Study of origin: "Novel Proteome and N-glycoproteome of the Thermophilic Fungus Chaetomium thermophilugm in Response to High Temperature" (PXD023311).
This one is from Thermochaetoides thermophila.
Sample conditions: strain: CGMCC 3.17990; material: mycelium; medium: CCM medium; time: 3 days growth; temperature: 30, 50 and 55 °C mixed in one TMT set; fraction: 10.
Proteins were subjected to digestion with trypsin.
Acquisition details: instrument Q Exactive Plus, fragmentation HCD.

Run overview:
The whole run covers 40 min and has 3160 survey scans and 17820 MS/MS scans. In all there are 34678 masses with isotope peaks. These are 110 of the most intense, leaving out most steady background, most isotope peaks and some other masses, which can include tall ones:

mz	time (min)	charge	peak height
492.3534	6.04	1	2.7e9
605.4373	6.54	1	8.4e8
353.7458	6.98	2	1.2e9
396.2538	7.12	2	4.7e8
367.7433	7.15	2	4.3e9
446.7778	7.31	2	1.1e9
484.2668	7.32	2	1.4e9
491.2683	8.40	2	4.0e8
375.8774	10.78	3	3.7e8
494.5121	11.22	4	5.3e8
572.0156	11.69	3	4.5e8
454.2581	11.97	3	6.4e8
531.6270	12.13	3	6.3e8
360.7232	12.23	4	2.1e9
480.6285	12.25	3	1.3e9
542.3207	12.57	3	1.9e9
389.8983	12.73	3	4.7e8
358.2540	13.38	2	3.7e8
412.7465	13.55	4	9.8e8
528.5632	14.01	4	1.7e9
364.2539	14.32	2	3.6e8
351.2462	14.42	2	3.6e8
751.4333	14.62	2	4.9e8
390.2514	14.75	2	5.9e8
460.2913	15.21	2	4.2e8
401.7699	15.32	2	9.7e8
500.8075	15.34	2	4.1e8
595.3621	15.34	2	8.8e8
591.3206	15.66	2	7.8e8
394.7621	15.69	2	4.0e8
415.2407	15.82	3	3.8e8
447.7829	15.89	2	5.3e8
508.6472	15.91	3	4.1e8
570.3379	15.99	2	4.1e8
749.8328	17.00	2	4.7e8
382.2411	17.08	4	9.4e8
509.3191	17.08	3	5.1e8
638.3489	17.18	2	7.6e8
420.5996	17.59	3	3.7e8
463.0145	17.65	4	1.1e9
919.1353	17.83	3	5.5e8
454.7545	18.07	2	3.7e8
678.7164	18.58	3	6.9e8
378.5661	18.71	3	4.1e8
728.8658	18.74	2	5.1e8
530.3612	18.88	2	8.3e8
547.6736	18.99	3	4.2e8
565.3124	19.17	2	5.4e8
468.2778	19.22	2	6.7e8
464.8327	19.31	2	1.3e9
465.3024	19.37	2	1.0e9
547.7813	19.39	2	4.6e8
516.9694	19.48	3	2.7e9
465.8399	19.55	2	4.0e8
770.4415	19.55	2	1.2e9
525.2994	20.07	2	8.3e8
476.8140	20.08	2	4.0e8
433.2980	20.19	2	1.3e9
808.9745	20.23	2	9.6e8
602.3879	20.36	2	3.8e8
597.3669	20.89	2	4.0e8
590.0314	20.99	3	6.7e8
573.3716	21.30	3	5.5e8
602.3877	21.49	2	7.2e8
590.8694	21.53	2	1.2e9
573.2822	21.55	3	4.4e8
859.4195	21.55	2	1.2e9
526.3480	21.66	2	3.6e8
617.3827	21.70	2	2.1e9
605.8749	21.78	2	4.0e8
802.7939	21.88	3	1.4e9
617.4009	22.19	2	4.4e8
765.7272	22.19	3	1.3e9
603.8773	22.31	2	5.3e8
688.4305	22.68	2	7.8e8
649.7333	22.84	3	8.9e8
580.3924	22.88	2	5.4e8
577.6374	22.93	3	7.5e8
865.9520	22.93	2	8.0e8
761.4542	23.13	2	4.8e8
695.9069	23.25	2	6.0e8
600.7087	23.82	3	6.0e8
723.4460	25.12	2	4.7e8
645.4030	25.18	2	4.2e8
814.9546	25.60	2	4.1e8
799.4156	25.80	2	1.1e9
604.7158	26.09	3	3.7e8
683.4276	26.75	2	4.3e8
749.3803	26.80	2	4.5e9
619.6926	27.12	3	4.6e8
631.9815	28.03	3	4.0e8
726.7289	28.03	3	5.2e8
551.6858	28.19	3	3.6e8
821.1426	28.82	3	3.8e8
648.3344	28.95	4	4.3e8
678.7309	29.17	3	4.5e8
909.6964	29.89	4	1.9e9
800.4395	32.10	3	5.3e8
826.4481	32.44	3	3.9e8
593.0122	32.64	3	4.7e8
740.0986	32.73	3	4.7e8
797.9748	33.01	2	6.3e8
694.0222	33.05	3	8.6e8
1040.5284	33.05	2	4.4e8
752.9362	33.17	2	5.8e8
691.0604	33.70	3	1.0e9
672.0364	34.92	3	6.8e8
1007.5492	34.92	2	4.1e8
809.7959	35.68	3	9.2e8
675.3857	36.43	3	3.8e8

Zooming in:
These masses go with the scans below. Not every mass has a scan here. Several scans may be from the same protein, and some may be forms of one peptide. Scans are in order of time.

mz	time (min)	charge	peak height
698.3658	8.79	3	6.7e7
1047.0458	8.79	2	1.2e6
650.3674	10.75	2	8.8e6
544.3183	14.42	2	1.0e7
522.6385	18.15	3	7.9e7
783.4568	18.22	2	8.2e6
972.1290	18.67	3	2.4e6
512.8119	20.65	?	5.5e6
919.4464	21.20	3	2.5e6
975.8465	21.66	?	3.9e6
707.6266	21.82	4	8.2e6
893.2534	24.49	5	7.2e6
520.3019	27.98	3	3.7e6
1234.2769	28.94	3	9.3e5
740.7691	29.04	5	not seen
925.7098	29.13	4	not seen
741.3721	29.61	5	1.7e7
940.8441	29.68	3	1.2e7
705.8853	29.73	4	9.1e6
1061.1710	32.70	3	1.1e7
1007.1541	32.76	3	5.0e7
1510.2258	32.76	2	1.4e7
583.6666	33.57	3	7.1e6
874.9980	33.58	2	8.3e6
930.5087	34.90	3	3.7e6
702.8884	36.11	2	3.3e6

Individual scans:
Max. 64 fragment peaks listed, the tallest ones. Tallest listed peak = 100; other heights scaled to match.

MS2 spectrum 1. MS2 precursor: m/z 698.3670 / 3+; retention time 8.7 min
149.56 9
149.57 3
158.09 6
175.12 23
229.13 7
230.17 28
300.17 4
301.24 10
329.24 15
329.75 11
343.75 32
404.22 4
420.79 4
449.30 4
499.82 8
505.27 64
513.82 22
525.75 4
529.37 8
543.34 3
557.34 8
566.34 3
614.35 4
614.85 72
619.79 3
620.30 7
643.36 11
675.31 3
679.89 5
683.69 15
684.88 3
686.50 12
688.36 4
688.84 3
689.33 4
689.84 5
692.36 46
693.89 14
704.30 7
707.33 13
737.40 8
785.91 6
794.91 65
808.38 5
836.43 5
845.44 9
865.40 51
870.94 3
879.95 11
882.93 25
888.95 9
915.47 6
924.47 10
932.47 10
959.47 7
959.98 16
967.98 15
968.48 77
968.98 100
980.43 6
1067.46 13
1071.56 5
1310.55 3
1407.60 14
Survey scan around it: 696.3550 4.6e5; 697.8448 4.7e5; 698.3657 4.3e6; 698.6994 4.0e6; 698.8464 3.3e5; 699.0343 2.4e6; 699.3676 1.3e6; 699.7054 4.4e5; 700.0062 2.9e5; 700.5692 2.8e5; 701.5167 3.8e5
Peaks accounted for: 158.09 y1-NH3 | 175.12 y1 | 229.13 y2-NH3 | 230.17 intact tag | 300.17 y3-NH3 | 301.24 a1 | 329.24 b1 | 343.75 b2²⁺ | 404.22 y4 | 420.79 b4²⁺ | 449.30 b5²⁺ | 505.27 y5 | 513.82 b6²⁺ | 557.34 b7²⁺ | 614.85 b8²⁺ | 620.30 y6 | 643.36 b9²⁺ | 684.88 b10-H2O²⁺ | 686.50 b2 | 692.36 precursor-H2O³⁺ | 693.89 b10²⁺ | 704.30 y15²⁺ | 707.33 y7 | 737.40 b11²⁺ | 785.91 b12-H2O²⁺ | 794.91 b12²⁺ | 808.38 y8 | 836.43 b13-H2O²⁺ | 845.44 b13²⁺ | 865.40 y9 | 879.95 b14-H2O²⁺ | 882.93 y16²⁺ | 888.95 b14²⁺ | 915.47 b15-H2O²⁺ | 924.47 b15²⁺ | 959.98 b16²⁺ | 980.43 y10 | 1067.46 y11 | 1310.55 y14 | 1407.60 y15
Proposed sequence: [TMT6plex]-VK[TMT6plex]PGGESDGTSDTSAAR - secure

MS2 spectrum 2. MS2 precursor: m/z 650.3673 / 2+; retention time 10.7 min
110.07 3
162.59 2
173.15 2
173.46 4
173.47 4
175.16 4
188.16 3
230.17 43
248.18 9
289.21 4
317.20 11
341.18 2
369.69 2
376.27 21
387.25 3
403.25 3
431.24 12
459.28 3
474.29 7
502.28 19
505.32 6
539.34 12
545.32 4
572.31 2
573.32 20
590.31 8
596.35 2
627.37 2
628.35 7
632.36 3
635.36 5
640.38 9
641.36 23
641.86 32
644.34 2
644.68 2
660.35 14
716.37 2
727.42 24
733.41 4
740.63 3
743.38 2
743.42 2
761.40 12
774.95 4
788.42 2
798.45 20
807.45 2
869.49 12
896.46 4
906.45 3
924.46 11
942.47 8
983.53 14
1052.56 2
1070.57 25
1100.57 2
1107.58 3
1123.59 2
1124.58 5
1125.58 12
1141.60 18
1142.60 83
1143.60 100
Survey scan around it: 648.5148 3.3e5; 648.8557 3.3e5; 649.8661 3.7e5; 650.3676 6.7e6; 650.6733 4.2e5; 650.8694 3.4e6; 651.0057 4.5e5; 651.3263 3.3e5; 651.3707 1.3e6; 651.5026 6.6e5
Peaks accounted for: 230.17 intact tag | 289.21 a1 | 317.20 b1 | 376.27 y1 | 403.25 a2 | 431.24 b2 | 474.29 a3 | 502.28 b3 | 539.34 y2 | 545.32 a4 | 573.32 b4 | 632.36 a5 | 640.38 y3 | 641.36 precursor-H2O²⁺ | 641.86 precursor-NH3²⁺ | 660.35 b5 | 727.42 y4 | 733.41 a6 | 743.38 b6-H2O | 761.40 b6 | 798.45 y5 | 869.49 y6 | 896.46 a7 | 906.45 b7-H2O | 924.46 b7 | 983.53 y7
Proposed sequence: [TMT6plex]-SNAASTYK[TMT6plex] - secure

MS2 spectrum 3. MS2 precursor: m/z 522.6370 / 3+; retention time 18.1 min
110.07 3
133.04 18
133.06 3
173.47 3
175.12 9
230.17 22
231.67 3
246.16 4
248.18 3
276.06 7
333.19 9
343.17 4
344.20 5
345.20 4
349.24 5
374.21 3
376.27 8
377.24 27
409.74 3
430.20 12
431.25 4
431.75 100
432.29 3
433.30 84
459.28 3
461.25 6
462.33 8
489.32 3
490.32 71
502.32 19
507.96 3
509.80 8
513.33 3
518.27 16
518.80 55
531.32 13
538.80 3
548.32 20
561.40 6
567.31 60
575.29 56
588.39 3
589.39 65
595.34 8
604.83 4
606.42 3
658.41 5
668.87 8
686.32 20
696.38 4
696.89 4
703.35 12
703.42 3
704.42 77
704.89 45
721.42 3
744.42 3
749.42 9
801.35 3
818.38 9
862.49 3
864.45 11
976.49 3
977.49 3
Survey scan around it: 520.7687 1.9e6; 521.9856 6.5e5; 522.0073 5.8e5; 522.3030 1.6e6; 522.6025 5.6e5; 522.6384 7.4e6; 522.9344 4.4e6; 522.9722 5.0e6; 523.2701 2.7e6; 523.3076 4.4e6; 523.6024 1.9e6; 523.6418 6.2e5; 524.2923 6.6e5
Peaks accounted for: 230.17 intact tag | 344.20 y4-NH3²⁺ | 349.24 a1 | 376.27 y1 | 377.24 b1 | 430.20 internal-DTGR | 431.75 y6²⁺ | 433.30 y2 | 462.33 a2 | 490.32 b2 | 509.80 b7²⁺ | 538.80 y8²⁺ | 548.32 y3 | 561.40 a3 | 567.31 b8²⁺ | 589.39 b3 | 595.34 y9²⁺ | 704.42 b4 | 744.42 y5-NH3 | 862.49 b6
Proposed sequence: [TMT6plex]-FIVDTGRN[Deamidated]GK[TMT6plex] - secure

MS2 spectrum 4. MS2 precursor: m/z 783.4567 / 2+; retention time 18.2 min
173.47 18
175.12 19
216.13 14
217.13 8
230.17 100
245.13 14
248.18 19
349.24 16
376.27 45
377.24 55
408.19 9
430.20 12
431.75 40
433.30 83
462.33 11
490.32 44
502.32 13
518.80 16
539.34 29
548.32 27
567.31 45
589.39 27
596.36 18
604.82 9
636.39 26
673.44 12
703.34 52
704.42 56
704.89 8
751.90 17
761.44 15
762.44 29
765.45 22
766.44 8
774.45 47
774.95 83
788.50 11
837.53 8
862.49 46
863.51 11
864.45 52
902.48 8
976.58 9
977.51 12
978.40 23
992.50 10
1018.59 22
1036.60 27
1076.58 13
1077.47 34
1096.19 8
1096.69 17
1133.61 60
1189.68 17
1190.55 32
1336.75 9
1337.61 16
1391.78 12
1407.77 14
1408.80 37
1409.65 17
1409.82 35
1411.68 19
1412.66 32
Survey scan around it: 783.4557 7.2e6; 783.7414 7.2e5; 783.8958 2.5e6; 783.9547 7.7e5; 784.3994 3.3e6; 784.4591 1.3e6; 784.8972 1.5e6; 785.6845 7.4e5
Same neutral mass as scan 3, in a different charge state and at about the same time. The peaks in common include scan 3's b3, b4, b6, b8²⁺, y1, y2, y3 and y6²⁺.
Peaks accounted for: 230.17 intact tag | 349.24 a1 | 376.27 y1 | 377.24 b1 | 430.20 internal-DTGR | 431.75 y6²⁺ | 433.30 y2 | 462.33 a2 | 490.32 b2 | 548.32 y3 | 567.31 b8²⁺ | 589.39 b3 | 704.42 b4 | 761.44 y5 | 774.45 precursor-H2O²⁺ | 774.95 precursor-H2O²⁺ iso1 | 862.49 b6 | 977.51 y7 | 1018.59 b7 | 1076.58 y8 | 1133.61 b8 | 1189.68 y9
Proposed sequence: [TMT6plex]-FIVDTGRN[Deamidated]GK[TMT6plex] - secure

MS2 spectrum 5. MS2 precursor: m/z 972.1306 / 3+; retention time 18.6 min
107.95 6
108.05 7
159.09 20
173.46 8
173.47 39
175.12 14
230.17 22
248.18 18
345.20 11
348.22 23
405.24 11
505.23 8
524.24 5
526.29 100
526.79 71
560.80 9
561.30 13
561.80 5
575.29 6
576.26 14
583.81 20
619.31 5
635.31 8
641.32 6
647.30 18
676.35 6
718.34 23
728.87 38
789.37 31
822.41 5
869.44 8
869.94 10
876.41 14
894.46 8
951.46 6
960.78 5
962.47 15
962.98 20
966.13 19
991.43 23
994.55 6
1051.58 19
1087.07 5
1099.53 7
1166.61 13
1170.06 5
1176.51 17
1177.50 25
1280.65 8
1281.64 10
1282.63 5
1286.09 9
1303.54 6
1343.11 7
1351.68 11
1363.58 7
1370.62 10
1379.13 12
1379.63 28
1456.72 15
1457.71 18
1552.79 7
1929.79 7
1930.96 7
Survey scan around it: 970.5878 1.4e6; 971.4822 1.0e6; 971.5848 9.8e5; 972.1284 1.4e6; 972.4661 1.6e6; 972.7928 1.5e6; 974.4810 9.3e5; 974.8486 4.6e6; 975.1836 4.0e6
Peaks accounted for: 159.09 imm. W | 175.12 y1 | 230.17 intact tag | 345.20 b1 | 348.22 y3²⁺ | 405.24 y4²⁺ | 505.23 b2 | 526.29 y7²⁺ | 575.29 y8-NH3²⁺ | 576.26 b3 | 583.81 y8²⁺ | 619.31 a4 | 647.30 b4 | 676.35 y10²⁺ | 718.34 b5 | 789.37 b6 | 869.44 y13²⁺ | 869.94 y13²⁺ iso1 | 876.41 b7 | 962.47 y15²⁺ | 962.98 y15²⁺ iso1 | 966.13 precursor-NH3³⁺ | 1051.58 y7 | 1166.61 y8 | 1176.51 b10 | 1280.65 y9 | 1351.68 y10
Proposed sequence: [TMT6plex]-DC[Carbamidomethyl]AAAASNGEWSIANN[Deamidated]GANNYK[TMT6plex]R selected as M+1 - probable

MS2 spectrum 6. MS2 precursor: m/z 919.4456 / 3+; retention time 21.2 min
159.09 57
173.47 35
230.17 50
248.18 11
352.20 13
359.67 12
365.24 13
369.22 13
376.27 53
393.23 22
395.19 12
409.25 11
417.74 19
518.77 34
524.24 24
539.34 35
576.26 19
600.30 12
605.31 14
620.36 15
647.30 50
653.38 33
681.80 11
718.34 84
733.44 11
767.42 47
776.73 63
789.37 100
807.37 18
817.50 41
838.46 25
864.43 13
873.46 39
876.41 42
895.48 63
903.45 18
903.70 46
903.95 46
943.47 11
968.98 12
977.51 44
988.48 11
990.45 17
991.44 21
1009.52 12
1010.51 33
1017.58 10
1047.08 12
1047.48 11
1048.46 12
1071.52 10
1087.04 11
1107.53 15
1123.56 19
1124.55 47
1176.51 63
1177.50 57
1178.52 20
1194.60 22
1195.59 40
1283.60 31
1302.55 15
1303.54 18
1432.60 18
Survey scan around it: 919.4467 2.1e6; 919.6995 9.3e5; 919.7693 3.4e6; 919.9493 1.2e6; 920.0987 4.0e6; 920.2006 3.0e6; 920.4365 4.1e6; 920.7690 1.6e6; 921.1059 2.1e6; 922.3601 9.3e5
Peaks accounted for: 159.09 imm. W | 230.17 intact tag | 376.27 y1 | 539.34 y2 | 576.26 b3 | 647.30 b4 | 653.38 y3 | 718.34 b5 | 767.42 y4 | 789.37 b6 | 838.46 y5 | 876.41 b7 | 895.48 y6 | 990.45 b8 | 1009.52 y7 | 1047.48 b9 | 1123.56 y8 | 1176.51 b10 | 1194.60 y9 | 1432.60 b12-NH3
Proposed sequence: [TMT6plex]-DC[Carbamidomethyl]AAAASNGEWSIANNGANNYK[TMT6plex] - probable

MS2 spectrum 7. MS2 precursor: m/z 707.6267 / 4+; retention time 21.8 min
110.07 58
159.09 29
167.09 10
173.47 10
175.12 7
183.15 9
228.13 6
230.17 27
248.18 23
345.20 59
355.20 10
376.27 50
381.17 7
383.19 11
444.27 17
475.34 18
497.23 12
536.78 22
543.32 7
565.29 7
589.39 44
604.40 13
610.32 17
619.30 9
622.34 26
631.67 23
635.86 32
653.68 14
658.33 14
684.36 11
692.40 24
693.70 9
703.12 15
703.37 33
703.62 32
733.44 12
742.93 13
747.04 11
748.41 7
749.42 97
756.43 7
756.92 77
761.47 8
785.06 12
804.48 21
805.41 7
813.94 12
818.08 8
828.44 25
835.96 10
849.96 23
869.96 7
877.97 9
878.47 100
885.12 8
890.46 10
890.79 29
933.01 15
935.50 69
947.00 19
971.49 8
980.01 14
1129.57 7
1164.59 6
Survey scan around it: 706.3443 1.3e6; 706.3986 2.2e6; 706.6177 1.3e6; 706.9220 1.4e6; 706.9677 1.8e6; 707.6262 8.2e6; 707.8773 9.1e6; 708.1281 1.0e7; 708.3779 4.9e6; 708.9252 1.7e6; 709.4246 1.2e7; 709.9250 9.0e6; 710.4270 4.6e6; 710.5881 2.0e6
Peaks accounted for: 110.07 imm. H | 159.09 imm. W | 230.17 intact tag | 345.20 b1 | 376.27 y1 | 381.17 internal-WGH | 444.27 b4²⁺ | 475.34 y2 | 536.78 y6²⁺ | 543.32 b6²⁺ | 565.29 y7²⁺ | 589.39 y3 | 631.67 b13³⁺ | 635.86 b8²⁺ | 658.33 y8²⁺ | 692.40 b9²⁺ | 693.70 b14³⁺ | 703.12 precursor-H2O⁴⁺ | 703.37 precursor-NH3⁴⁺ | 703.62 precursor-NH3⁴⁺ iso1 | 747.04 b15³⁺ | 748.41 b10-NH3²⁺ | 749.42 y4 | 756.92 b10²⁺ | 785.06 b16³⁺ | 818.08 b17³⁺ | 828.44 y17³⁺ | 849.96 b11²⁺ | 869.96 b12-NH3²⁺ | 878.47 b12²⁺ | 935.50 y5 | 947.00 b13²⁺ | 1129.57 y7
Proposed sequence: [TMT6plex]-N[Deamidated]GK[TMT6plex]QPTGQLEWGHWC[Carbamidomethyl]NVK[TMT6plex] - secure

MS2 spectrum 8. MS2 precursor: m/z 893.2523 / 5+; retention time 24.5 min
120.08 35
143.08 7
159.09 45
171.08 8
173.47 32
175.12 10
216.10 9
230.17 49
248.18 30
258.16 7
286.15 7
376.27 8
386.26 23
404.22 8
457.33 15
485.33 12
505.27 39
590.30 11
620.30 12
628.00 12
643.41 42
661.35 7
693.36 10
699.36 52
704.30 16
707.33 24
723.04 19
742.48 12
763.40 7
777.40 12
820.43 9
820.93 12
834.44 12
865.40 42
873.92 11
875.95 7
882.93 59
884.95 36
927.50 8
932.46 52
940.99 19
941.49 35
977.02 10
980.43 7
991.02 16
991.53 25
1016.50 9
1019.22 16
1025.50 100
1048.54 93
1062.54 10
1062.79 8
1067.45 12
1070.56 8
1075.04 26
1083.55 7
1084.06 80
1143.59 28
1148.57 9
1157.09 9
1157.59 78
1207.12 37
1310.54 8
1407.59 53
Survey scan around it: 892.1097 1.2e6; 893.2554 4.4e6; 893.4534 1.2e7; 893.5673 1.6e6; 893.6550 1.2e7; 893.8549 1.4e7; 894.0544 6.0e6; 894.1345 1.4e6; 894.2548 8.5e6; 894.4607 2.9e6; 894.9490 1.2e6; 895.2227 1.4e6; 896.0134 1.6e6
Compared with scan 1, the neutral mass is about 2369.15 Da heavier. Shared peaks include that scan's y7, y9, y10, y11, y14, y15, y15²⁺ and y16²⁺.
Peaks accounted for: 120.08 imm. F | 143.08 internal-AA | 159.09 imm. W | 175.12 y1 | 216.10 internal-NT | 230.17 intact tag | 258.16 internal-VW-CO | 286.15 internal-VW | 404.22 y4 | 457.33 internal-VK[TMT6plex] | 505.27 y5 | 590.30 b15³⁺ | 620.30 y6 | 628.00 b16³⁺ | 643.41 internal-WVK[TMT6plex] | 699.36 b18³⁺ | 704.30 y15²⁺ | 707.33 y7 | 723.04 b19³⁺ | 742.48 internal-VWVK[TMT6plex] | 820.43 b14²⁺ | 820.93 b14²⁺ iso1 | 865.40 y9 | 873.92 y16-H2O²⁺ | 875.95 b15-H2O²⁺ | 882.93 y16²⁺ | 884.95 b15²⁺ | 932.46 y17²⁺ | 941.49 b16²⁺ | 980.43 y10 | 991.02 b17²⁺ | 991.53 b17²⁺ iso1 | 1016.50 y18-H2O²⁺ | 1019.22 b24³⁺ | 1025.50 y18²⁺ | 1048.54 b18²⁺ | 1067.45 y11 | 1075.04 y19²⁺ | 1084.06 b19²⁺ | 1148.57 y20²⁺ | 1157.59 b20²⁺ | 1207.12 b21²⁺ | 1310.54 y14 | 1407.59 y15
Proposed sequence: [TMT6plex]-GTGFGVRPTANTGH[Carbamidomethyl]ELVDAFVWVK[TMT6plex]PGGESDGTSDTSAAR - uncertain

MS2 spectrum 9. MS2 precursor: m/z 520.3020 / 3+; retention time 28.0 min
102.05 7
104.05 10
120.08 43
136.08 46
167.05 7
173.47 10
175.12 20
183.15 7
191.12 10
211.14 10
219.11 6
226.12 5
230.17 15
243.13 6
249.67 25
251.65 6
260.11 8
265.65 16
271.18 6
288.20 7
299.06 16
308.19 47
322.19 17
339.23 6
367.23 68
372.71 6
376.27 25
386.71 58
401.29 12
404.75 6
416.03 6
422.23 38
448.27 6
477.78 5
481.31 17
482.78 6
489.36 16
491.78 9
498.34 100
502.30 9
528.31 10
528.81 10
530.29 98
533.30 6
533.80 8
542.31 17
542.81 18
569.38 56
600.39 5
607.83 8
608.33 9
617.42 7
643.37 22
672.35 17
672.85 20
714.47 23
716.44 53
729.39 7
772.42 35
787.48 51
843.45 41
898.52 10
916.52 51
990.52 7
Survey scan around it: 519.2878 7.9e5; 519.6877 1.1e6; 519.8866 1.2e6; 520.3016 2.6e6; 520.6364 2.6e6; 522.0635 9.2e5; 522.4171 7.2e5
Peaks accounted for: 102.05 imm. E | 120.08 imm. F | 136.08 imm. Y | 175.12 y1 | 183.15 internal-PL-CO | 191.12 internal-AF-CO | 211.14 internal-PL | 219.11 internal-AF | 230.17 intact tag | 243.13 internal-IE | 249.67 y4²⁺ | 265.65 b2²⁺ | 271.18 y2-NH3 | 288.20 y2 | 322.19 b3²⁺ | 339.23 a1 | 367.23 b1 | 386.71 b4²⁺ | 401.29 y3 | 422.23 b5²⁺ | 481.31 y4-NH3 | 498.34 y4 | 502.30 a2 | 530.29 b2 | 569.38 y5 | 643.37 b3 | 716.44 y6 | 772.42 b4 | 787.48 y7 | 843.45 b5 | 898.52 y8-H2O | 916.52 y8 | 990.52 b6
Proposed sequence: [TMT6plex]-HYIEAFAPLLR - secure

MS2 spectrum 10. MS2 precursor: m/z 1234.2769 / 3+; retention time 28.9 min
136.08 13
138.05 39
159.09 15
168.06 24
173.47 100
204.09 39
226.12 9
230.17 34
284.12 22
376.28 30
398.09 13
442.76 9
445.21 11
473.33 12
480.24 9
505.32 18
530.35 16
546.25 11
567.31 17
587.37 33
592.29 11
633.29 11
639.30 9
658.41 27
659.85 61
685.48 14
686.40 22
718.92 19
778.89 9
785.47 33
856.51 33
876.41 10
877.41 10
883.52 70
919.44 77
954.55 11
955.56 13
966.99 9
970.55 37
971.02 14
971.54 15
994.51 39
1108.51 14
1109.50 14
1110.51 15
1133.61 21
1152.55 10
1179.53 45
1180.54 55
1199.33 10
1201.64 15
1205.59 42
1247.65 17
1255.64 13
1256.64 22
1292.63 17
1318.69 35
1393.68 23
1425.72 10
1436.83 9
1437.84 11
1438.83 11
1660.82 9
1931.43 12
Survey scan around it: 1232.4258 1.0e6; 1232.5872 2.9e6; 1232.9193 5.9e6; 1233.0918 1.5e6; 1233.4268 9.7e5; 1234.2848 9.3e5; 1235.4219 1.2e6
Peaks accounted for: 136.08 imm. Y | 159.09 imm. W | 230.17 intact tag | 376.28 y1 | 445.21 internal-PPSY | 505.32 y2 | 546.25 internal-PPSYT | 633.29 internal-PPSYTS | 658.41 a5 | 686.40 b5 | 785.47 b6 | 856.51 b7 | 919.44 y14²⁺ | 970.55 b8 | 994.51 y6 | 1133.61 b9 | 1205.59 y8 | 1247.65 b10 | 1292.63 y9 | 1318.69 b11 | 1393.68 y10
Proposed sequence: [TMT6plex]-GLATNVANYNAWSIASPPSYTSPNPNYDEK[TMT6plex] selected as M+1 - secure

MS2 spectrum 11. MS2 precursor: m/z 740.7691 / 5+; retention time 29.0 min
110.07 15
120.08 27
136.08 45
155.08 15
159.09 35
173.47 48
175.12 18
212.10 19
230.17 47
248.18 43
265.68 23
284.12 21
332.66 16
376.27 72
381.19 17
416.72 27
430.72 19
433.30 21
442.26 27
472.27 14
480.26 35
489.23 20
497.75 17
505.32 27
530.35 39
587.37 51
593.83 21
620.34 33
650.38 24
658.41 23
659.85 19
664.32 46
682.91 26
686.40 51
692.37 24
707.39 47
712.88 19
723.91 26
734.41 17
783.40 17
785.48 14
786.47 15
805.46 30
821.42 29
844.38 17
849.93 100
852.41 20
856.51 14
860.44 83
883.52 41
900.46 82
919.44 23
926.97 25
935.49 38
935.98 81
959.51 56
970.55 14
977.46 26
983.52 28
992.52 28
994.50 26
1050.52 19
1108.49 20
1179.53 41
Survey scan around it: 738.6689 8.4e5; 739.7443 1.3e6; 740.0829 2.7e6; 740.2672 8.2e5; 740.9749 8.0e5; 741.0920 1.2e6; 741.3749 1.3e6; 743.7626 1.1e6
Peaks accounted for: 136.08 imm. Y | 159.09 imm. W | 230.17 intact tag | 376.27 y1 | 489.23 y6-NH3²⁺ | 497.75 y6²⁺ | 505.32 y2 | 620.34 y3 | 658.41 a5 | 686.40 b5 | 783.40 y4 | 785.48 b6 | 856.51 b7 | 919.44 y14²⁺ | 970.55 b8 | 994.50 y6
Proposed sequence: [TMT6plex]-GLATNVANYNAWSIASPPSYTSPNPNYDEK[TMT6plex] - probable

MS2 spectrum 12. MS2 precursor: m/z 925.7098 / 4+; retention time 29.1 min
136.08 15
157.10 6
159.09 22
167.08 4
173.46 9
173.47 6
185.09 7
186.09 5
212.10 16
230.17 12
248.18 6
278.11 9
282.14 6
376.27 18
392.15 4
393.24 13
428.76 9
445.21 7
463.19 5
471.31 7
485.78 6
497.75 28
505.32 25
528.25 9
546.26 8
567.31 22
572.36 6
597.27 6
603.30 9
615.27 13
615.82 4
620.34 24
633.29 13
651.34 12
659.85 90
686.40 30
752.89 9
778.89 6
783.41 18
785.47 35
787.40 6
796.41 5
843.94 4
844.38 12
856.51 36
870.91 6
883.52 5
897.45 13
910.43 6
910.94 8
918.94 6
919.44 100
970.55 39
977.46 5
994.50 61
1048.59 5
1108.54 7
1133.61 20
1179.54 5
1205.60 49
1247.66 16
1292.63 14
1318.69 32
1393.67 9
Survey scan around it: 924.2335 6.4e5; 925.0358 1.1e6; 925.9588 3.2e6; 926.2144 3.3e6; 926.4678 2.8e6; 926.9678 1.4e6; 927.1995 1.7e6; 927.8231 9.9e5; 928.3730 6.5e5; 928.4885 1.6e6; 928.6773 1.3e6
The same neutral mass as scan 11, at another charge and at about the same time. The peaks in common include scan 11's b8, y1, y2, y3, y4, y6, y6²⁺ and y14²⁺.
Peaks accounted for: 136.08 imm. Y | 157.10 internal-SP-CO | 159.09 imm. W | 167.08 internal-SP-H2O | 185.09 internal-SP | 186.09 internal-AN | 212.10 internal-PN | 230.17 intact tag | 278.11 internal-NY | 282.14 internal-SPP | 376.27 y1 | 392.15 internal-NYN | 445.21 internal-PPSY | 463.19 internal-ANYN | 471.31 b3 | 497.75 y6²⁺ | 505.32 y2 | 546.26 internal-PPSYT | 572.36 b4 | 603.30 y8²⁺ | 620.34 y3 | 633.29 internal-PPSYTS | 686.40 b5 | 783.41 y4 | 785.47 b6 | 856.51 b7 | 870.91 y13²⁺ | 897.45 y5 | 910.43 y14-H2O²⁺ | 910.94 y14-NH3²⁺ | 919.44 y14²⁺ | 970.55 b8 | 994.50 y6 | 1108.54 y7 | 1133.61 b9 | 1205.60 y8 | 1247.66 b10 | 1292.63 y9 | 1318.69 b11 | 1393.67 y10
Proposed sequence: [TMT6plex]-GLATNVANYNAWSIASPPSYTSPNPNYDEK[TMT6plex] - secure

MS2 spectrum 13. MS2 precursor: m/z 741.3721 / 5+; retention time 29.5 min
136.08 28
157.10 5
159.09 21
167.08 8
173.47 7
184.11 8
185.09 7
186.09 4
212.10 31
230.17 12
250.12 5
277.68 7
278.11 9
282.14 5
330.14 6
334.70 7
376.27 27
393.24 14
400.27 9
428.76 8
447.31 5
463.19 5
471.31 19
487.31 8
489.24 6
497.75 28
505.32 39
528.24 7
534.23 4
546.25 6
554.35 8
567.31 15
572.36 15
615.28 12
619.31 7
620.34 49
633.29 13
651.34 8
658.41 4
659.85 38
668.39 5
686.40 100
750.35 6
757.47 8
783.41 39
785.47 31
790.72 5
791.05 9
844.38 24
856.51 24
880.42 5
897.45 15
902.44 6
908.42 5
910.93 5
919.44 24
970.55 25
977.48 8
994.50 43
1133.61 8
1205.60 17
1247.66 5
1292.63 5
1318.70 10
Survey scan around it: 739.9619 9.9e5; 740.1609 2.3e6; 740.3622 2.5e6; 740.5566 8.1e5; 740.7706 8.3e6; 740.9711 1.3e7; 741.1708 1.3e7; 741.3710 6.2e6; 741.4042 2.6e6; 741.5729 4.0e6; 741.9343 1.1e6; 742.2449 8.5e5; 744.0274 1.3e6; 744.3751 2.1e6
Peaks accounted for: 136.08 imm. Y | 157.10 internal-SP-CO | 159.09 imm. W | 167.08 internal-SP-H2O | 184.11 internal-PN-CO | 185.09 internal-SP | 186.09 internal-AN | 212.10 internal-PN | 230.17 intact tag | 250.12 internal-NY-CO | 278.11 internal-NY | 282.14 internal-SPP | 376.27 y1 | 400.27 b2 | 463.19 internal-ANYN | 471.31 b3 | 487.31 y2-H2O | 489.24 y6-NH3²⁺ | 497.75 y6²⁺ | 505.32 y2 | 546.25 internal-PPSYT | 554.35 b4-H2O | 572.36 b4 | 620.34 y3 | 633.29 internal-PPSYTS | 658.41 a5 | 668.39 b5-H2O | 686.40 b5 | 757.47 a6 | 783.41 y4 | 785.47 b6 | 856.51 b7 | 880.42 y5-NH3 | 897.45 y5 | 910.93 y14-NH3²⁺ | 919.44 y14²⁺ | 970.55 b8 | 977.48 y6-NH3 | 994.50 y6 | 1133.61 b9 | 1205.60 y8 | 1247.66 b10 | 1292.63 y9 | 1318.70 b11
Proposed sequence: [TMT6plex]-GLATNVANYNAWSIASPPSYTSPNPNYDEK[TMT6plex] selected as M+3 - secure

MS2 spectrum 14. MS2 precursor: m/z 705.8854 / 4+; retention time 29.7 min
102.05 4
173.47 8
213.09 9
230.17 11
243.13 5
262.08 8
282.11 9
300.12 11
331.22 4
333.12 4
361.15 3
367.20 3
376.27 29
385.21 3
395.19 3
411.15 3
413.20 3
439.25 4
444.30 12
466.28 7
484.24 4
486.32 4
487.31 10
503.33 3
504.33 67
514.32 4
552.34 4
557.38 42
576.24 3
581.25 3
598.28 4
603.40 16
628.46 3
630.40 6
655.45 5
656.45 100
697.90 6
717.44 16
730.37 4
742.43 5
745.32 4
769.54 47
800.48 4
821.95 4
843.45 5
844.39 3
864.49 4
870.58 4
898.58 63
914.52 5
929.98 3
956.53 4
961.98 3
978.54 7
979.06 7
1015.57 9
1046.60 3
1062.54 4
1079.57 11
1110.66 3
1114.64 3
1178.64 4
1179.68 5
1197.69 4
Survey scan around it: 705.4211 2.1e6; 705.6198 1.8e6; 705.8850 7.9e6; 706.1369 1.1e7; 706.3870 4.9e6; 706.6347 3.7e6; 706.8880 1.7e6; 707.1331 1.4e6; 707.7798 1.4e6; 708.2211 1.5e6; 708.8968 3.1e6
Peaks accounted for: 102.05 imm. E | 213.09 internal-PD | 230.17 intact tag | 243.13 internal-IE | 262.08 internal-NM[Oxidation] | 282.11 internal-PDS-H2O | 300.12 internal-PDS | 331.22 b1 | 333.12 internal-ANM[Oxidation] | 361.15 internal-NM[Oxidation]V | 376.27 y1 | 413.20 internal-PDSL | 439.25 internal-VIEP | 444.30 b2 | 484.24 internal-PDSLA | 486.32 y2-H2O | 487.31 y2-NH3 | 504.33 y2 | 557.38 b3 | 598.28 internal-PDSLAN | 603.40 y3 | 628.46 a4 | 656.45 b4 | 717.44 y4 | 769.54 b5 | 800.48 y5-CH4SO | 864.49 y5 | 870.58 a6 | 898.58 b6 | 914.52 y6-CH4SO | 929.98 y15-CH4SO²⁺ | 961.98 y15²⁺ | 1015.57 y7-CH4SO | 1062.54 y7-NH3 | 1079.57 y7 | 1110.66 b8 | 1114.64 y8-CH4SO | 1178.64 y8 | 1179.68 b9-H2O | 1197.69 b9
Proposed sequence: [TMT6plex]-TILVIEPDSLANM[Oxidation]VTNM[Oxidation]NVQK[TMT6plex] - secure

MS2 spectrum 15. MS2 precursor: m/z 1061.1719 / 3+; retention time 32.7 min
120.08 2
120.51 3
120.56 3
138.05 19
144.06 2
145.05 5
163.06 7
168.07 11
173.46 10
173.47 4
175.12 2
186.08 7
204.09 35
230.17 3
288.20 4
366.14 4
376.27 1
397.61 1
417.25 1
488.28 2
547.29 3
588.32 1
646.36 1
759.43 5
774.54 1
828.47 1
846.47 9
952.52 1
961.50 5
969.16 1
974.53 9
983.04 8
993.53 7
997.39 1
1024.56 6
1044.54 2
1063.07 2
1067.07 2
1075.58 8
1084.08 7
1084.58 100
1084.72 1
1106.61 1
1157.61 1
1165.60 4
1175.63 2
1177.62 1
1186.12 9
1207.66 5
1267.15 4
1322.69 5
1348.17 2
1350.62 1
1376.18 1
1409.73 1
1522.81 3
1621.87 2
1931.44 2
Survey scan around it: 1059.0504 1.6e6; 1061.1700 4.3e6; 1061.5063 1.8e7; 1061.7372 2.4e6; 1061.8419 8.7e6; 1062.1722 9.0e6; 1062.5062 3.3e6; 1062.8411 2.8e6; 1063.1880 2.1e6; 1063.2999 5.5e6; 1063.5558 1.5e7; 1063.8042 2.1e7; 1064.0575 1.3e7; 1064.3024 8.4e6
Peaks accounted for: 120.08 imm. F | 138.05 ox HexNAc fragment | 144.06 ox HexNAc fragment | 168.07 ox HexNAc-2H2O | 175.12 y1 | 186.08 ox HexNAc-H2O | 204.09 ox HexNAc | 230.17 intact tag | 288.20 y2 | 366.14 ox HexHexNAc | 417.25 y3 | 488.28 y4 | 759.43 y7 | 846.47 y8 | 983.04 Y0²⁺ | 993.53 y9 | 1084.58 Y1²⁺ | 1106.61 y10 | 1186.12 Y2²⁺ | 1207.66 y11 | 1267.15 Y3²⁺ | 1322.69 y12 | 1348.17 Y4²⁺ | 1522.81 y14 | 1621.87 y15
Proposed sequence: [TMT6plex]-NVTVDTLFSGTLAEIR plus an N-glycan near 1216 Da; its composition is open - probable

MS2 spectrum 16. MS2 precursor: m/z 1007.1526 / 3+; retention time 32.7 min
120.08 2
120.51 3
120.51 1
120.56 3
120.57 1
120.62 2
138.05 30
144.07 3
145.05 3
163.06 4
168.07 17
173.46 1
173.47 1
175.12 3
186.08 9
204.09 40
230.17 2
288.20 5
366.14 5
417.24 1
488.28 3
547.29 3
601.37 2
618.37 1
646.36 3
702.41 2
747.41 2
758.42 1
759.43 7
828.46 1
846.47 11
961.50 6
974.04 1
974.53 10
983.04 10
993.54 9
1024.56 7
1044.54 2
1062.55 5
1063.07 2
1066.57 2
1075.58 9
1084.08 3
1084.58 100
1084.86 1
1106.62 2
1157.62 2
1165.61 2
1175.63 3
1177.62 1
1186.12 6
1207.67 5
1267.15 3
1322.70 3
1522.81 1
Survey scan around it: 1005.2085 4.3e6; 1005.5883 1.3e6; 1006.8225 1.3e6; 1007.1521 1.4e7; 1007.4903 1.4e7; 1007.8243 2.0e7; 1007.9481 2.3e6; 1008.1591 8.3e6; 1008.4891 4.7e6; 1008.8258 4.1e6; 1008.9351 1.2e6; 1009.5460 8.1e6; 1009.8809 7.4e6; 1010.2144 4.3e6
Peaks accounted for: 120.08 imm. F | 138.05 ox HexNAc fragment | 144.07 ox HexNAc fragment | 168.07 ox HexNAc-2H2O | 175.12 y1 | 186.08 ox HexNAc-H2O | 204.09 ox HexNAc | 230.17 intact tag | 288.20 y2 | 366.14 ox HexHexNAc | 417.24 y3 | 488.28 y4 | 601.37 y5 | 702.41 y6 | 758.42 b5 | 759.43 y7 | 828.46 y8-H2O | 846.47 y8 | 983.04 Y0²⁺ | 993.54 y9 | 1084.58 Y1²⁺ | 1106.62 y10 | 1186.12 Y2²⁺ | 1207.67 y11 | 1267.15 Y3²⁺ | 1322.70 y12 | 1522.81 y14
Proposed sequence: [TMT6plex]-NVTVDTLFSGTLAEIR plus an N-glycan near 1054 Da; its composition is open - probable

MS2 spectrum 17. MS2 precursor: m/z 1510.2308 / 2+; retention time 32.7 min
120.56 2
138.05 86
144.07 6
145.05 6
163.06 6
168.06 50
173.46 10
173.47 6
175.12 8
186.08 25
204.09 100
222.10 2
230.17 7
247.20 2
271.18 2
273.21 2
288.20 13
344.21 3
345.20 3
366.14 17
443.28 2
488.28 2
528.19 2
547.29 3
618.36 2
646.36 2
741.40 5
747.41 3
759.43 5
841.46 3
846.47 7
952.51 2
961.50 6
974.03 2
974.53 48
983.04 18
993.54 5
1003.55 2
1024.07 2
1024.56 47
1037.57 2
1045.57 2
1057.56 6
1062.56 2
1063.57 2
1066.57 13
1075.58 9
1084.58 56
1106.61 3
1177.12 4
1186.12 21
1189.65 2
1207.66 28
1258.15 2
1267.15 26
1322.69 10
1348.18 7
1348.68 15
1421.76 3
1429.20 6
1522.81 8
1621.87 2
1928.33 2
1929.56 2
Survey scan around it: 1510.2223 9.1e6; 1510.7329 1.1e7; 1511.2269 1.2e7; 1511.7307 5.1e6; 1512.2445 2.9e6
Peaks accounted for: 138.05 ox HexNAc fragment | 144.07 ox HexNAc fragment | 168.06 ox HexNAc-2H2O | 175.12 y1 | 186.08 ox HexNAc-H2O | 204.09 ox HexNAc | 230.17 intact tag | 271.18 y2-NH3 | 288.20 y2 | 344.21 b1 | 366.14 ox HexHexNAc | 443.28 b2 | 488.28 y4 | 528.19 ox Hex2HexNAc | 741.40 b5-NH3 | 759.43 y7 | 841.46 b6-H2O | 846.47 y8 | 983.04 Y0²⁺ | 993.54 y9 | 1084.58 Y1²⁺ | 1106.61 y10 | 1186.12 Y2²⁺ | 1207.66 y11 | 1267.15 Y3²⁺ | 1322.69 y12 | 1348.18 Y4²⁺ | 1348.68 Y4²⁺ iso1 | 1421.76 y13 | 1429.20 Y5²⁺ | 1522.81 y14 | 1621.87 y15
Proposed sequence: [TMT6plex]-N[Glycan:HexNAc2Hex4]VTVDTLFSGTLAEIR - probable

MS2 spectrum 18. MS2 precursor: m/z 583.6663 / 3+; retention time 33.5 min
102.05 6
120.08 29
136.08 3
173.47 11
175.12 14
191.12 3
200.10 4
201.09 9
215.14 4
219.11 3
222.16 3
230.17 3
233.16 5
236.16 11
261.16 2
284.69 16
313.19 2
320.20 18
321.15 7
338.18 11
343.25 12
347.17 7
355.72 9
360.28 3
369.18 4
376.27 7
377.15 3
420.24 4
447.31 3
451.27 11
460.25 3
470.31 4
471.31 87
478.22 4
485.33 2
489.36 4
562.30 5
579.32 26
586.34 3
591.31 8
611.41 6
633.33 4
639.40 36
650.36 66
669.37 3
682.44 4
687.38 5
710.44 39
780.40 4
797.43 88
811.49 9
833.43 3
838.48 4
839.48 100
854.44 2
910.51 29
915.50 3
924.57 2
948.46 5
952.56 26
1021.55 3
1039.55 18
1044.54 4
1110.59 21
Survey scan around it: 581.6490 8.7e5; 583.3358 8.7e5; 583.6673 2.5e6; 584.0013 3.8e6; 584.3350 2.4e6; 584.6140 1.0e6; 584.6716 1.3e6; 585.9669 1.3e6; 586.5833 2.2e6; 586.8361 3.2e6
Peaks accounted for: 102.05 imm. E | 120.08 imm. F | 136.08 imm. Y | 175.12 y1 | 191.12 internal-FA-CO | 200.10 internal-AQ | 201.09 internal-AE | 219.11 internal-FA | 230.17 intact tag | 233.16 internal-LF-CO | 261.16 internal-LF | 313.19 internal-AQI | 321.15 y2-NH3 | 338.18 y2 | 343.25 b1 | 347.17 internal-FAQ | 369.18 internal-PAAE | 451.27 y3 | 460.25 internal-LFAQ | 471.31 b2 | 562.30 y4-NH3 | 579.32 y4 | 611.41 a4 | 633.33 y5-NH3 | 639.40 b4 | 650.36 y5 | 682.44 a5 | 710.44 b5 | 780.40 y6-NH3 | 797.43 y6 | 811.49 a6 | 839.48 b6 | 910.51 y7 | 924.57 a7 | 952.56 b7 | 1021.55 y8-H2O | 1039.55 y8 | 1110.59 y9
Proposed sequence: [TMT6plex]-IQPAAELFAQIYR - secure

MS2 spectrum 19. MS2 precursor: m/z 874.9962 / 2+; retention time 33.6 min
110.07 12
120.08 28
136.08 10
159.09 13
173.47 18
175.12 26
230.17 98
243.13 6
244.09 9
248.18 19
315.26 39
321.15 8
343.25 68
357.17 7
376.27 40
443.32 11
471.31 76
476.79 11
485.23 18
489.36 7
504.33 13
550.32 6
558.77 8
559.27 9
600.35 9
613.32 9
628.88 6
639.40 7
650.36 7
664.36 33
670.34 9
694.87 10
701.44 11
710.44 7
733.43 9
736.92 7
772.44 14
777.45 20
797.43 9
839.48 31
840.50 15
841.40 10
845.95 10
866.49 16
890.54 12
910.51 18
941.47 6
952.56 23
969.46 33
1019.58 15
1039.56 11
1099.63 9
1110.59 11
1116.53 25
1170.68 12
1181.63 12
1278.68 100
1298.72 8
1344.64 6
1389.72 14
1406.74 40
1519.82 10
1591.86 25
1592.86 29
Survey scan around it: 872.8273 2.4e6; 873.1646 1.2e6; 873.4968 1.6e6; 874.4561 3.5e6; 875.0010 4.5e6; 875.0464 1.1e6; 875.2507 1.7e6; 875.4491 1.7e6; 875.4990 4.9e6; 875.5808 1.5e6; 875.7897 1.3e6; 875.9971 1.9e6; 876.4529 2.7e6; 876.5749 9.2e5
Same neutral mass as scan 18, in a different charge state and at about the same time. The peaks in common include scan 18's b6, b7, y1, y5, y6, y7, y8 and y9.
Peaks accounted for: 120.08 imm. F | 136.08 imm. Y | 175.12 y1 | 230.17 intact tag | 243.13 internal-EL | 315.26 a1 | 321.15 y2-NH3 | 343.25 b1 | 443.32 a2 | 471.31 b2 | 639.40 b4 | 650.36 y5 | 694.87 y12-H2O²⁺ | 710.44 b5 | 797.43 y6 | 839.48 b6 | 866.49 precursor-NH3²⁺ | 910.51 y7 | 952.56 b7 | 1039.56 y8 | 1099.63 b8 | 1110.59 y9 | 1170.68 b9 | 1181.63 y10 | 1278.68 y11 | 1298.72 b10 | 1389.72 y12-NH3 | 1406.74 y12
Proposed sequence: [TMT6plex]-IQPAAELFAQIYR - secure

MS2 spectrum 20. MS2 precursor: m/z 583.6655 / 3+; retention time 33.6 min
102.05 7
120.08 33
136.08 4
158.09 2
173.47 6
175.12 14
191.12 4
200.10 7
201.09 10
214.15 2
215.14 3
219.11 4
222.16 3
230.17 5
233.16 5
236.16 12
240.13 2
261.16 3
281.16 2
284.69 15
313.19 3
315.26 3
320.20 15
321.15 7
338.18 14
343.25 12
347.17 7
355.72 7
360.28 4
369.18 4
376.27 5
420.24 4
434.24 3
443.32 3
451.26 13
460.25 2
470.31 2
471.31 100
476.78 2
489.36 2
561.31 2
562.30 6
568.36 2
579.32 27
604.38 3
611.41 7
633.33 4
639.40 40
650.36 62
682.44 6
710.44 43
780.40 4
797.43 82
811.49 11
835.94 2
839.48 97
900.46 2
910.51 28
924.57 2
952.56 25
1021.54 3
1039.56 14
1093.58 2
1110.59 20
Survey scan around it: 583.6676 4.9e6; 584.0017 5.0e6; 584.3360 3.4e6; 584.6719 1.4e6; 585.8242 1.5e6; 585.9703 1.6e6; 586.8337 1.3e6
Same precursor as scan 18 and at about the same time. Shared peaks include scan 18's y2, y3, y4, y5, y6, y7, y8 and y9.
Peaks accounted for: 102.05 imm. E | 120.08 imm. F | 136.08 imm. Y | 158.09 y1-NH3 | 175.12 y1 | 191.12 internal-FA-CO | 200.10 internal-AQ | 201.09 internal-AE | 219.11 internal-FA | 230.17 intact tag | 233.16 internal-LF-CO | 240.13 internal-PAA | 261.16 internal-LF | 313.19 internal-AQI | 315.26 a1 | 321.15 y2-NH3 | 338.18 y2 | 343.25 b1 | 347.17 internal-FAQ | 369.18 internal-PAAE | 434.24 y3-NH3 | 443.32 a2 | 451.26 y3 | 460.25 internal-LFAQ | 471.31 b2 | 561.31 y4-H2O | 562.30 y4-NH3 | 568.36 b3 | 579.32 y4 | 611.41 a4 | 633.33 y5-NH3 | 639.40 b4 | 650.36 y5 | 682.44 a5 | 710.44 b5 | 780.40 y6-NH3 | 797.43 y6 | 811.49 a6 | 839.48 b6 | 910.51 y7 | 924.57 a7 | 952.56 b7 | 1021.54 y8-H2O | 1039.56 y8 | 1110.59 y9
Proposed sequence: [TMT6plex]-IQPAAELFAQIYR - secure

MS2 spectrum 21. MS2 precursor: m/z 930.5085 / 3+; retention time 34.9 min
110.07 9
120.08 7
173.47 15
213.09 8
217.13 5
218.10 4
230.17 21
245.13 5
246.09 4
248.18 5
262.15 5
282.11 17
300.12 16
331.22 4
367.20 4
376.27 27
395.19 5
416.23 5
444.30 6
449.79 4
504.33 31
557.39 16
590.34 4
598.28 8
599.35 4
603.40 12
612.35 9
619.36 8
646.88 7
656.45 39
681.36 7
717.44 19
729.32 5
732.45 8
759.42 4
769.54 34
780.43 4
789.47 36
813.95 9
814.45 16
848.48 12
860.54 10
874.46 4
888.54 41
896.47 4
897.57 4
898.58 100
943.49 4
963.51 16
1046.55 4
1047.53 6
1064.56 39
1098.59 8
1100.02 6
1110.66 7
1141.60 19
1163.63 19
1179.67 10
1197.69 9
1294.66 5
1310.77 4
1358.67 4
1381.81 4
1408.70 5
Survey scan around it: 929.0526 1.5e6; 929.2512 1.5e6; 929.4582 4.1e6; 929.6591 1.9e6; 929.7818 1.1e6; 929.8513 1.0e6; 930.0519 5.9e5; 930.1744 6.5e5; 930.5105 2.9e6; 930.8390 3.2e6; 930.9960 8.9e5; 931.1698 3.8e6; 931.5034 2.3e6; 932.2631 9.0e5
Against scan 14, this peptide measures about 31.01 Da lighter. The peaks in common include that scan's b5, b6, b8, b9, y1, y2, y3 and y4.
Peaks accounted for: 213.09 internal-PD | 218.10 internal-NM-CO | 230.17 intact tag | 246.09 internal-NM | 282.11 internal-PDS-H2O | 300.12 internal-PDS | 331.22 b1 | 376.27 y1 | 416.23 y5-NH3²⁺ | 444.30 b2 | 504.33 y2 | 557.39 b3 | 598.28 internal-PDSLAN | 603.40 y3 | 656.45 b4 | 717.44 y4 | 769.54 b5 | 848.48 y5 | 898.58 b6 | 963.51 y6 | 1046.55 y7-H2O | 1047.53 y7-NH3 | 1064.56 y7 | 1110.66 b8 | 1163.63 y8 | 1179.67 b9-H2O | 1197.69 b9 | 1294.66 y9 | 1310.77 b10 | 1381.81 b11 | 1408.70 y10
Proposed sequence: [TMT6plex]-TILVIEPDSLANMVTN[Deamidated]MNVQK[TMT6plex] - secure

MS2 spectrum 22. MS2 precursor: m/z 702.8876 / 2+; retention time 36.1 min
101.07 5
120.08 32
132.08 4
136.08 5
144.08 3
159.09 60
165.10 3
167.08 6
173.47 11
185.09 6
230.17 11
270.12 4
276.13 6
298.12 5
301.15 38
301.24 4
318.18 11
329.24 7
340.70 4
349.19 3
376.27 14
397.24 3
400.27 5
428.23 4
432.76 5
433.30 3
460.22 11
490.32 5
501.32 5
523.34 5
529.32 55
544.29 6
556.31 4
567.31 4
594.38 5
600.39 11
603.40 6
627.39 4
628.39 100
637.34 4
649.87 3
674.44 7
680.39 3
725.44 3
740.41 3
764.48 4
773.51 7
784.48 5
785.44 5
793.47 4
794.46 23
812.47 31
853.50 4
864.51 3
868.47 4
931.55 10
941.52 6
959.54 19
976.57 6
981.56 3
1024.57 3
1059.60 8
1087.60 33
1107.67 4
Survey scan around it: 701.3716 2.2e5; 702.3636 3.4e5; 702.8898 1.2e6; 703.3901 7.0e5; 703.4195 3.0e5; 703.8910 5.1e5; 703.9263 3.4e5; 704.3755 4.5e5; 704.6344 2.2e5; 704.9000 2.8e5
Peaks accounted for: 101.07 imm. Q | 120.08 imm. F | 159.09 imm. W | 167.08 internal-PS-H2O | 185.09 internal-PS | 230.17 intact tag | 276.13 internal-FQ | 301.24 a1 | 318.18 y2 | 329.24 b1 | 400.27 b2 | 428.23 y3-H2O | 460.22 internal-PSFQ | 501.32 a3 | 529.32 b3 | 600.39 a4 | 628.39 b4 | 725.44 b5 | 784.48 a6 | 794.46 b6-H2O | 812.47 b6 | 931.55 a7 | 941.52 b7-H2O | 959.54 b7 | 1059.60 a8 | 1087.60 b8
Proposed sequence: [TMT6plex]-VAEVPSFQWL - secure

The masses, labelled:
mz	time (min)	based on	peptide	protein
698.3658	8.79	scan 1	[TMT6plex]-VK[TMT6plex]PGGESDGTSDTSAAR	Glucanase (G0SD43)
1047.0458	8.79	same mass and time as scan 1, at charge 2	[TMT6plex]-VK[TMT6plex]PGGESDGTSDTSAAR	Glucanase (G0SD43)
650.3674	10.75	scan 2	[TMT6plex]-SNAASTYK[TMT6plex]	Glucanase (G0SD43)
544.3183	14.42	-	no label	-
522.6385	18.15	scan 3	[TMT6plex]-FIVDTGRN[Deamidated]GK[TMT6plex]	Glucanase (G0SD43)
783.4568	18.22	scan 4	[TMT6plex]-FIVDTGRN[Deamidated]GK[TMT6plex]	Glucanase (G0SD43)
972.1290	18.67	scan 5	[TMT6plex]-DC[Carbamidomethyl]AAAASNGEWSIANN[Deamidated]GANNYK[TMT6plex]R selected as M+1	Glucanase (G0SD43)
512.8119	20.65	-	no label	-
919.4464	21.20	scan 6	[TMT6plex]-DC[Carbamidomethyl]AAAASNGEWSIANNGANNYK[TMT6plex]	Glucanase (G0SD43)
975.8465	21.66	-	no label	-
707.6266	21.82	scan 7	[TMT6plex]-N[Deamidated]GK[TMT6plex]QPTGQLEWGHWC[Carbamidomethyl]NVK[TMT6plex]	Glucanase (G0SD43)
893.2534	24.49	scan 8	[TMT6plex]-GTGFGVRPTANTGH[Carbamidomethyl]ELVDAFVWVK[TMT6plex]PGGESDGTSDTSAAR (uncertain)	Glucanase (G0SD43), if the peptide is right
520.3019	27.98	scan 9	[TMT6plex]-HYIEAFAPLLR	Glucanase (G0SD43)
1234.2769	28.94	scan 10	[TMT6plex]-GLATNVANYNAWSIASPPSYTSPNPNYDEK[TMT6plex] selected as M+1	Glucanase (G0SD43)
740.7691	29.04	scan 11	[TMT6plex]-GLATNVANYNAWSIASPPSYTSPNPNYDEK[TMT6plex]	Glucanase (G0SD43)
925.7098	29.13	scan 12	[TMT6plex]-GLATNVANYNAWSIASPPSYTSPNPNYDEK[TMT6plex]	Glucanase (G0SD43)
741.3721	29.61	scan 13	[TMT6plex]-GLATNVANYNAWSIASPPSYTSPNPNYDEK[TMT6plex] selected as M+3	Glucanase (G0SD43)
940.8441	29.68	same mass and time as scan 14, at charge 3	[TMT6plex]-TILVIEPDSLANM[Oxidation]VTNM[Oxidation]NVQK[TMT6plex]	Glucanase (G0SD43)
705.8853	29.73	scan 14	[TMT6plex]-TILVIEPDSLANM[Oxidation]VTNM[Oxidation]NVQK[TMT6plex]	Glucanase (G0SD43)
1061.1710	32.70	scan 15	[TMT6plex]-NVTVDTLFSGTLAEIR plus an N-glycan near 1216 Da; its composition is open	Glucanase (G0SD43)
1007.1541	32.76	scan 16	[TMT6plex]-NVTVDTLFSGTLAEIR, glycosylated (about 1054 Da of glycan, composition uncertain)	Glucanase (G0SD43)
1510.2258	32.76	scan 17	[TMT6plex]-N[Glycan:HexNAc2Hex4]VTVDTLFSGTLAEIR	Glucanase (G0SD43)
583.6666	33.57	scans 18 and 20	[TMT6plex]-IQPAAELFAQIYR	Glucanase (G0SD43)
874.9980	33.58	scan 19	[TMT6plex]-IQPAAELFAQIYR	Glucanase (G0SD43)
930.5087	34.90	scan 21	[TMT6plex]-TILVIEPDSLANMVTN[Deamidated]MNVQK[TMT6plex]	Glucanase (G0SD43)
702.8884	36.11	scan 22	[TMT6plex]-VAEVPSFQWL	Glucanase (G0SD43)

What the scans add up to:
- Scans 1, 2, 3, 4, 5, 6, 7, 9, 10, 11, 12, 13, 14, 15, 16, 17, 18, 19, 20, 21 and 22: 12 peptides of Glucanase (CTHT_0050750, G0SD43, Chaetomium thermophilum). These scans cover residues 155-164, 167-182, 206-228, 245-265, 267-274, 307-319, 329-369, 377-401 and 424-440 of its 476 residues. Scan 8 may belong here too.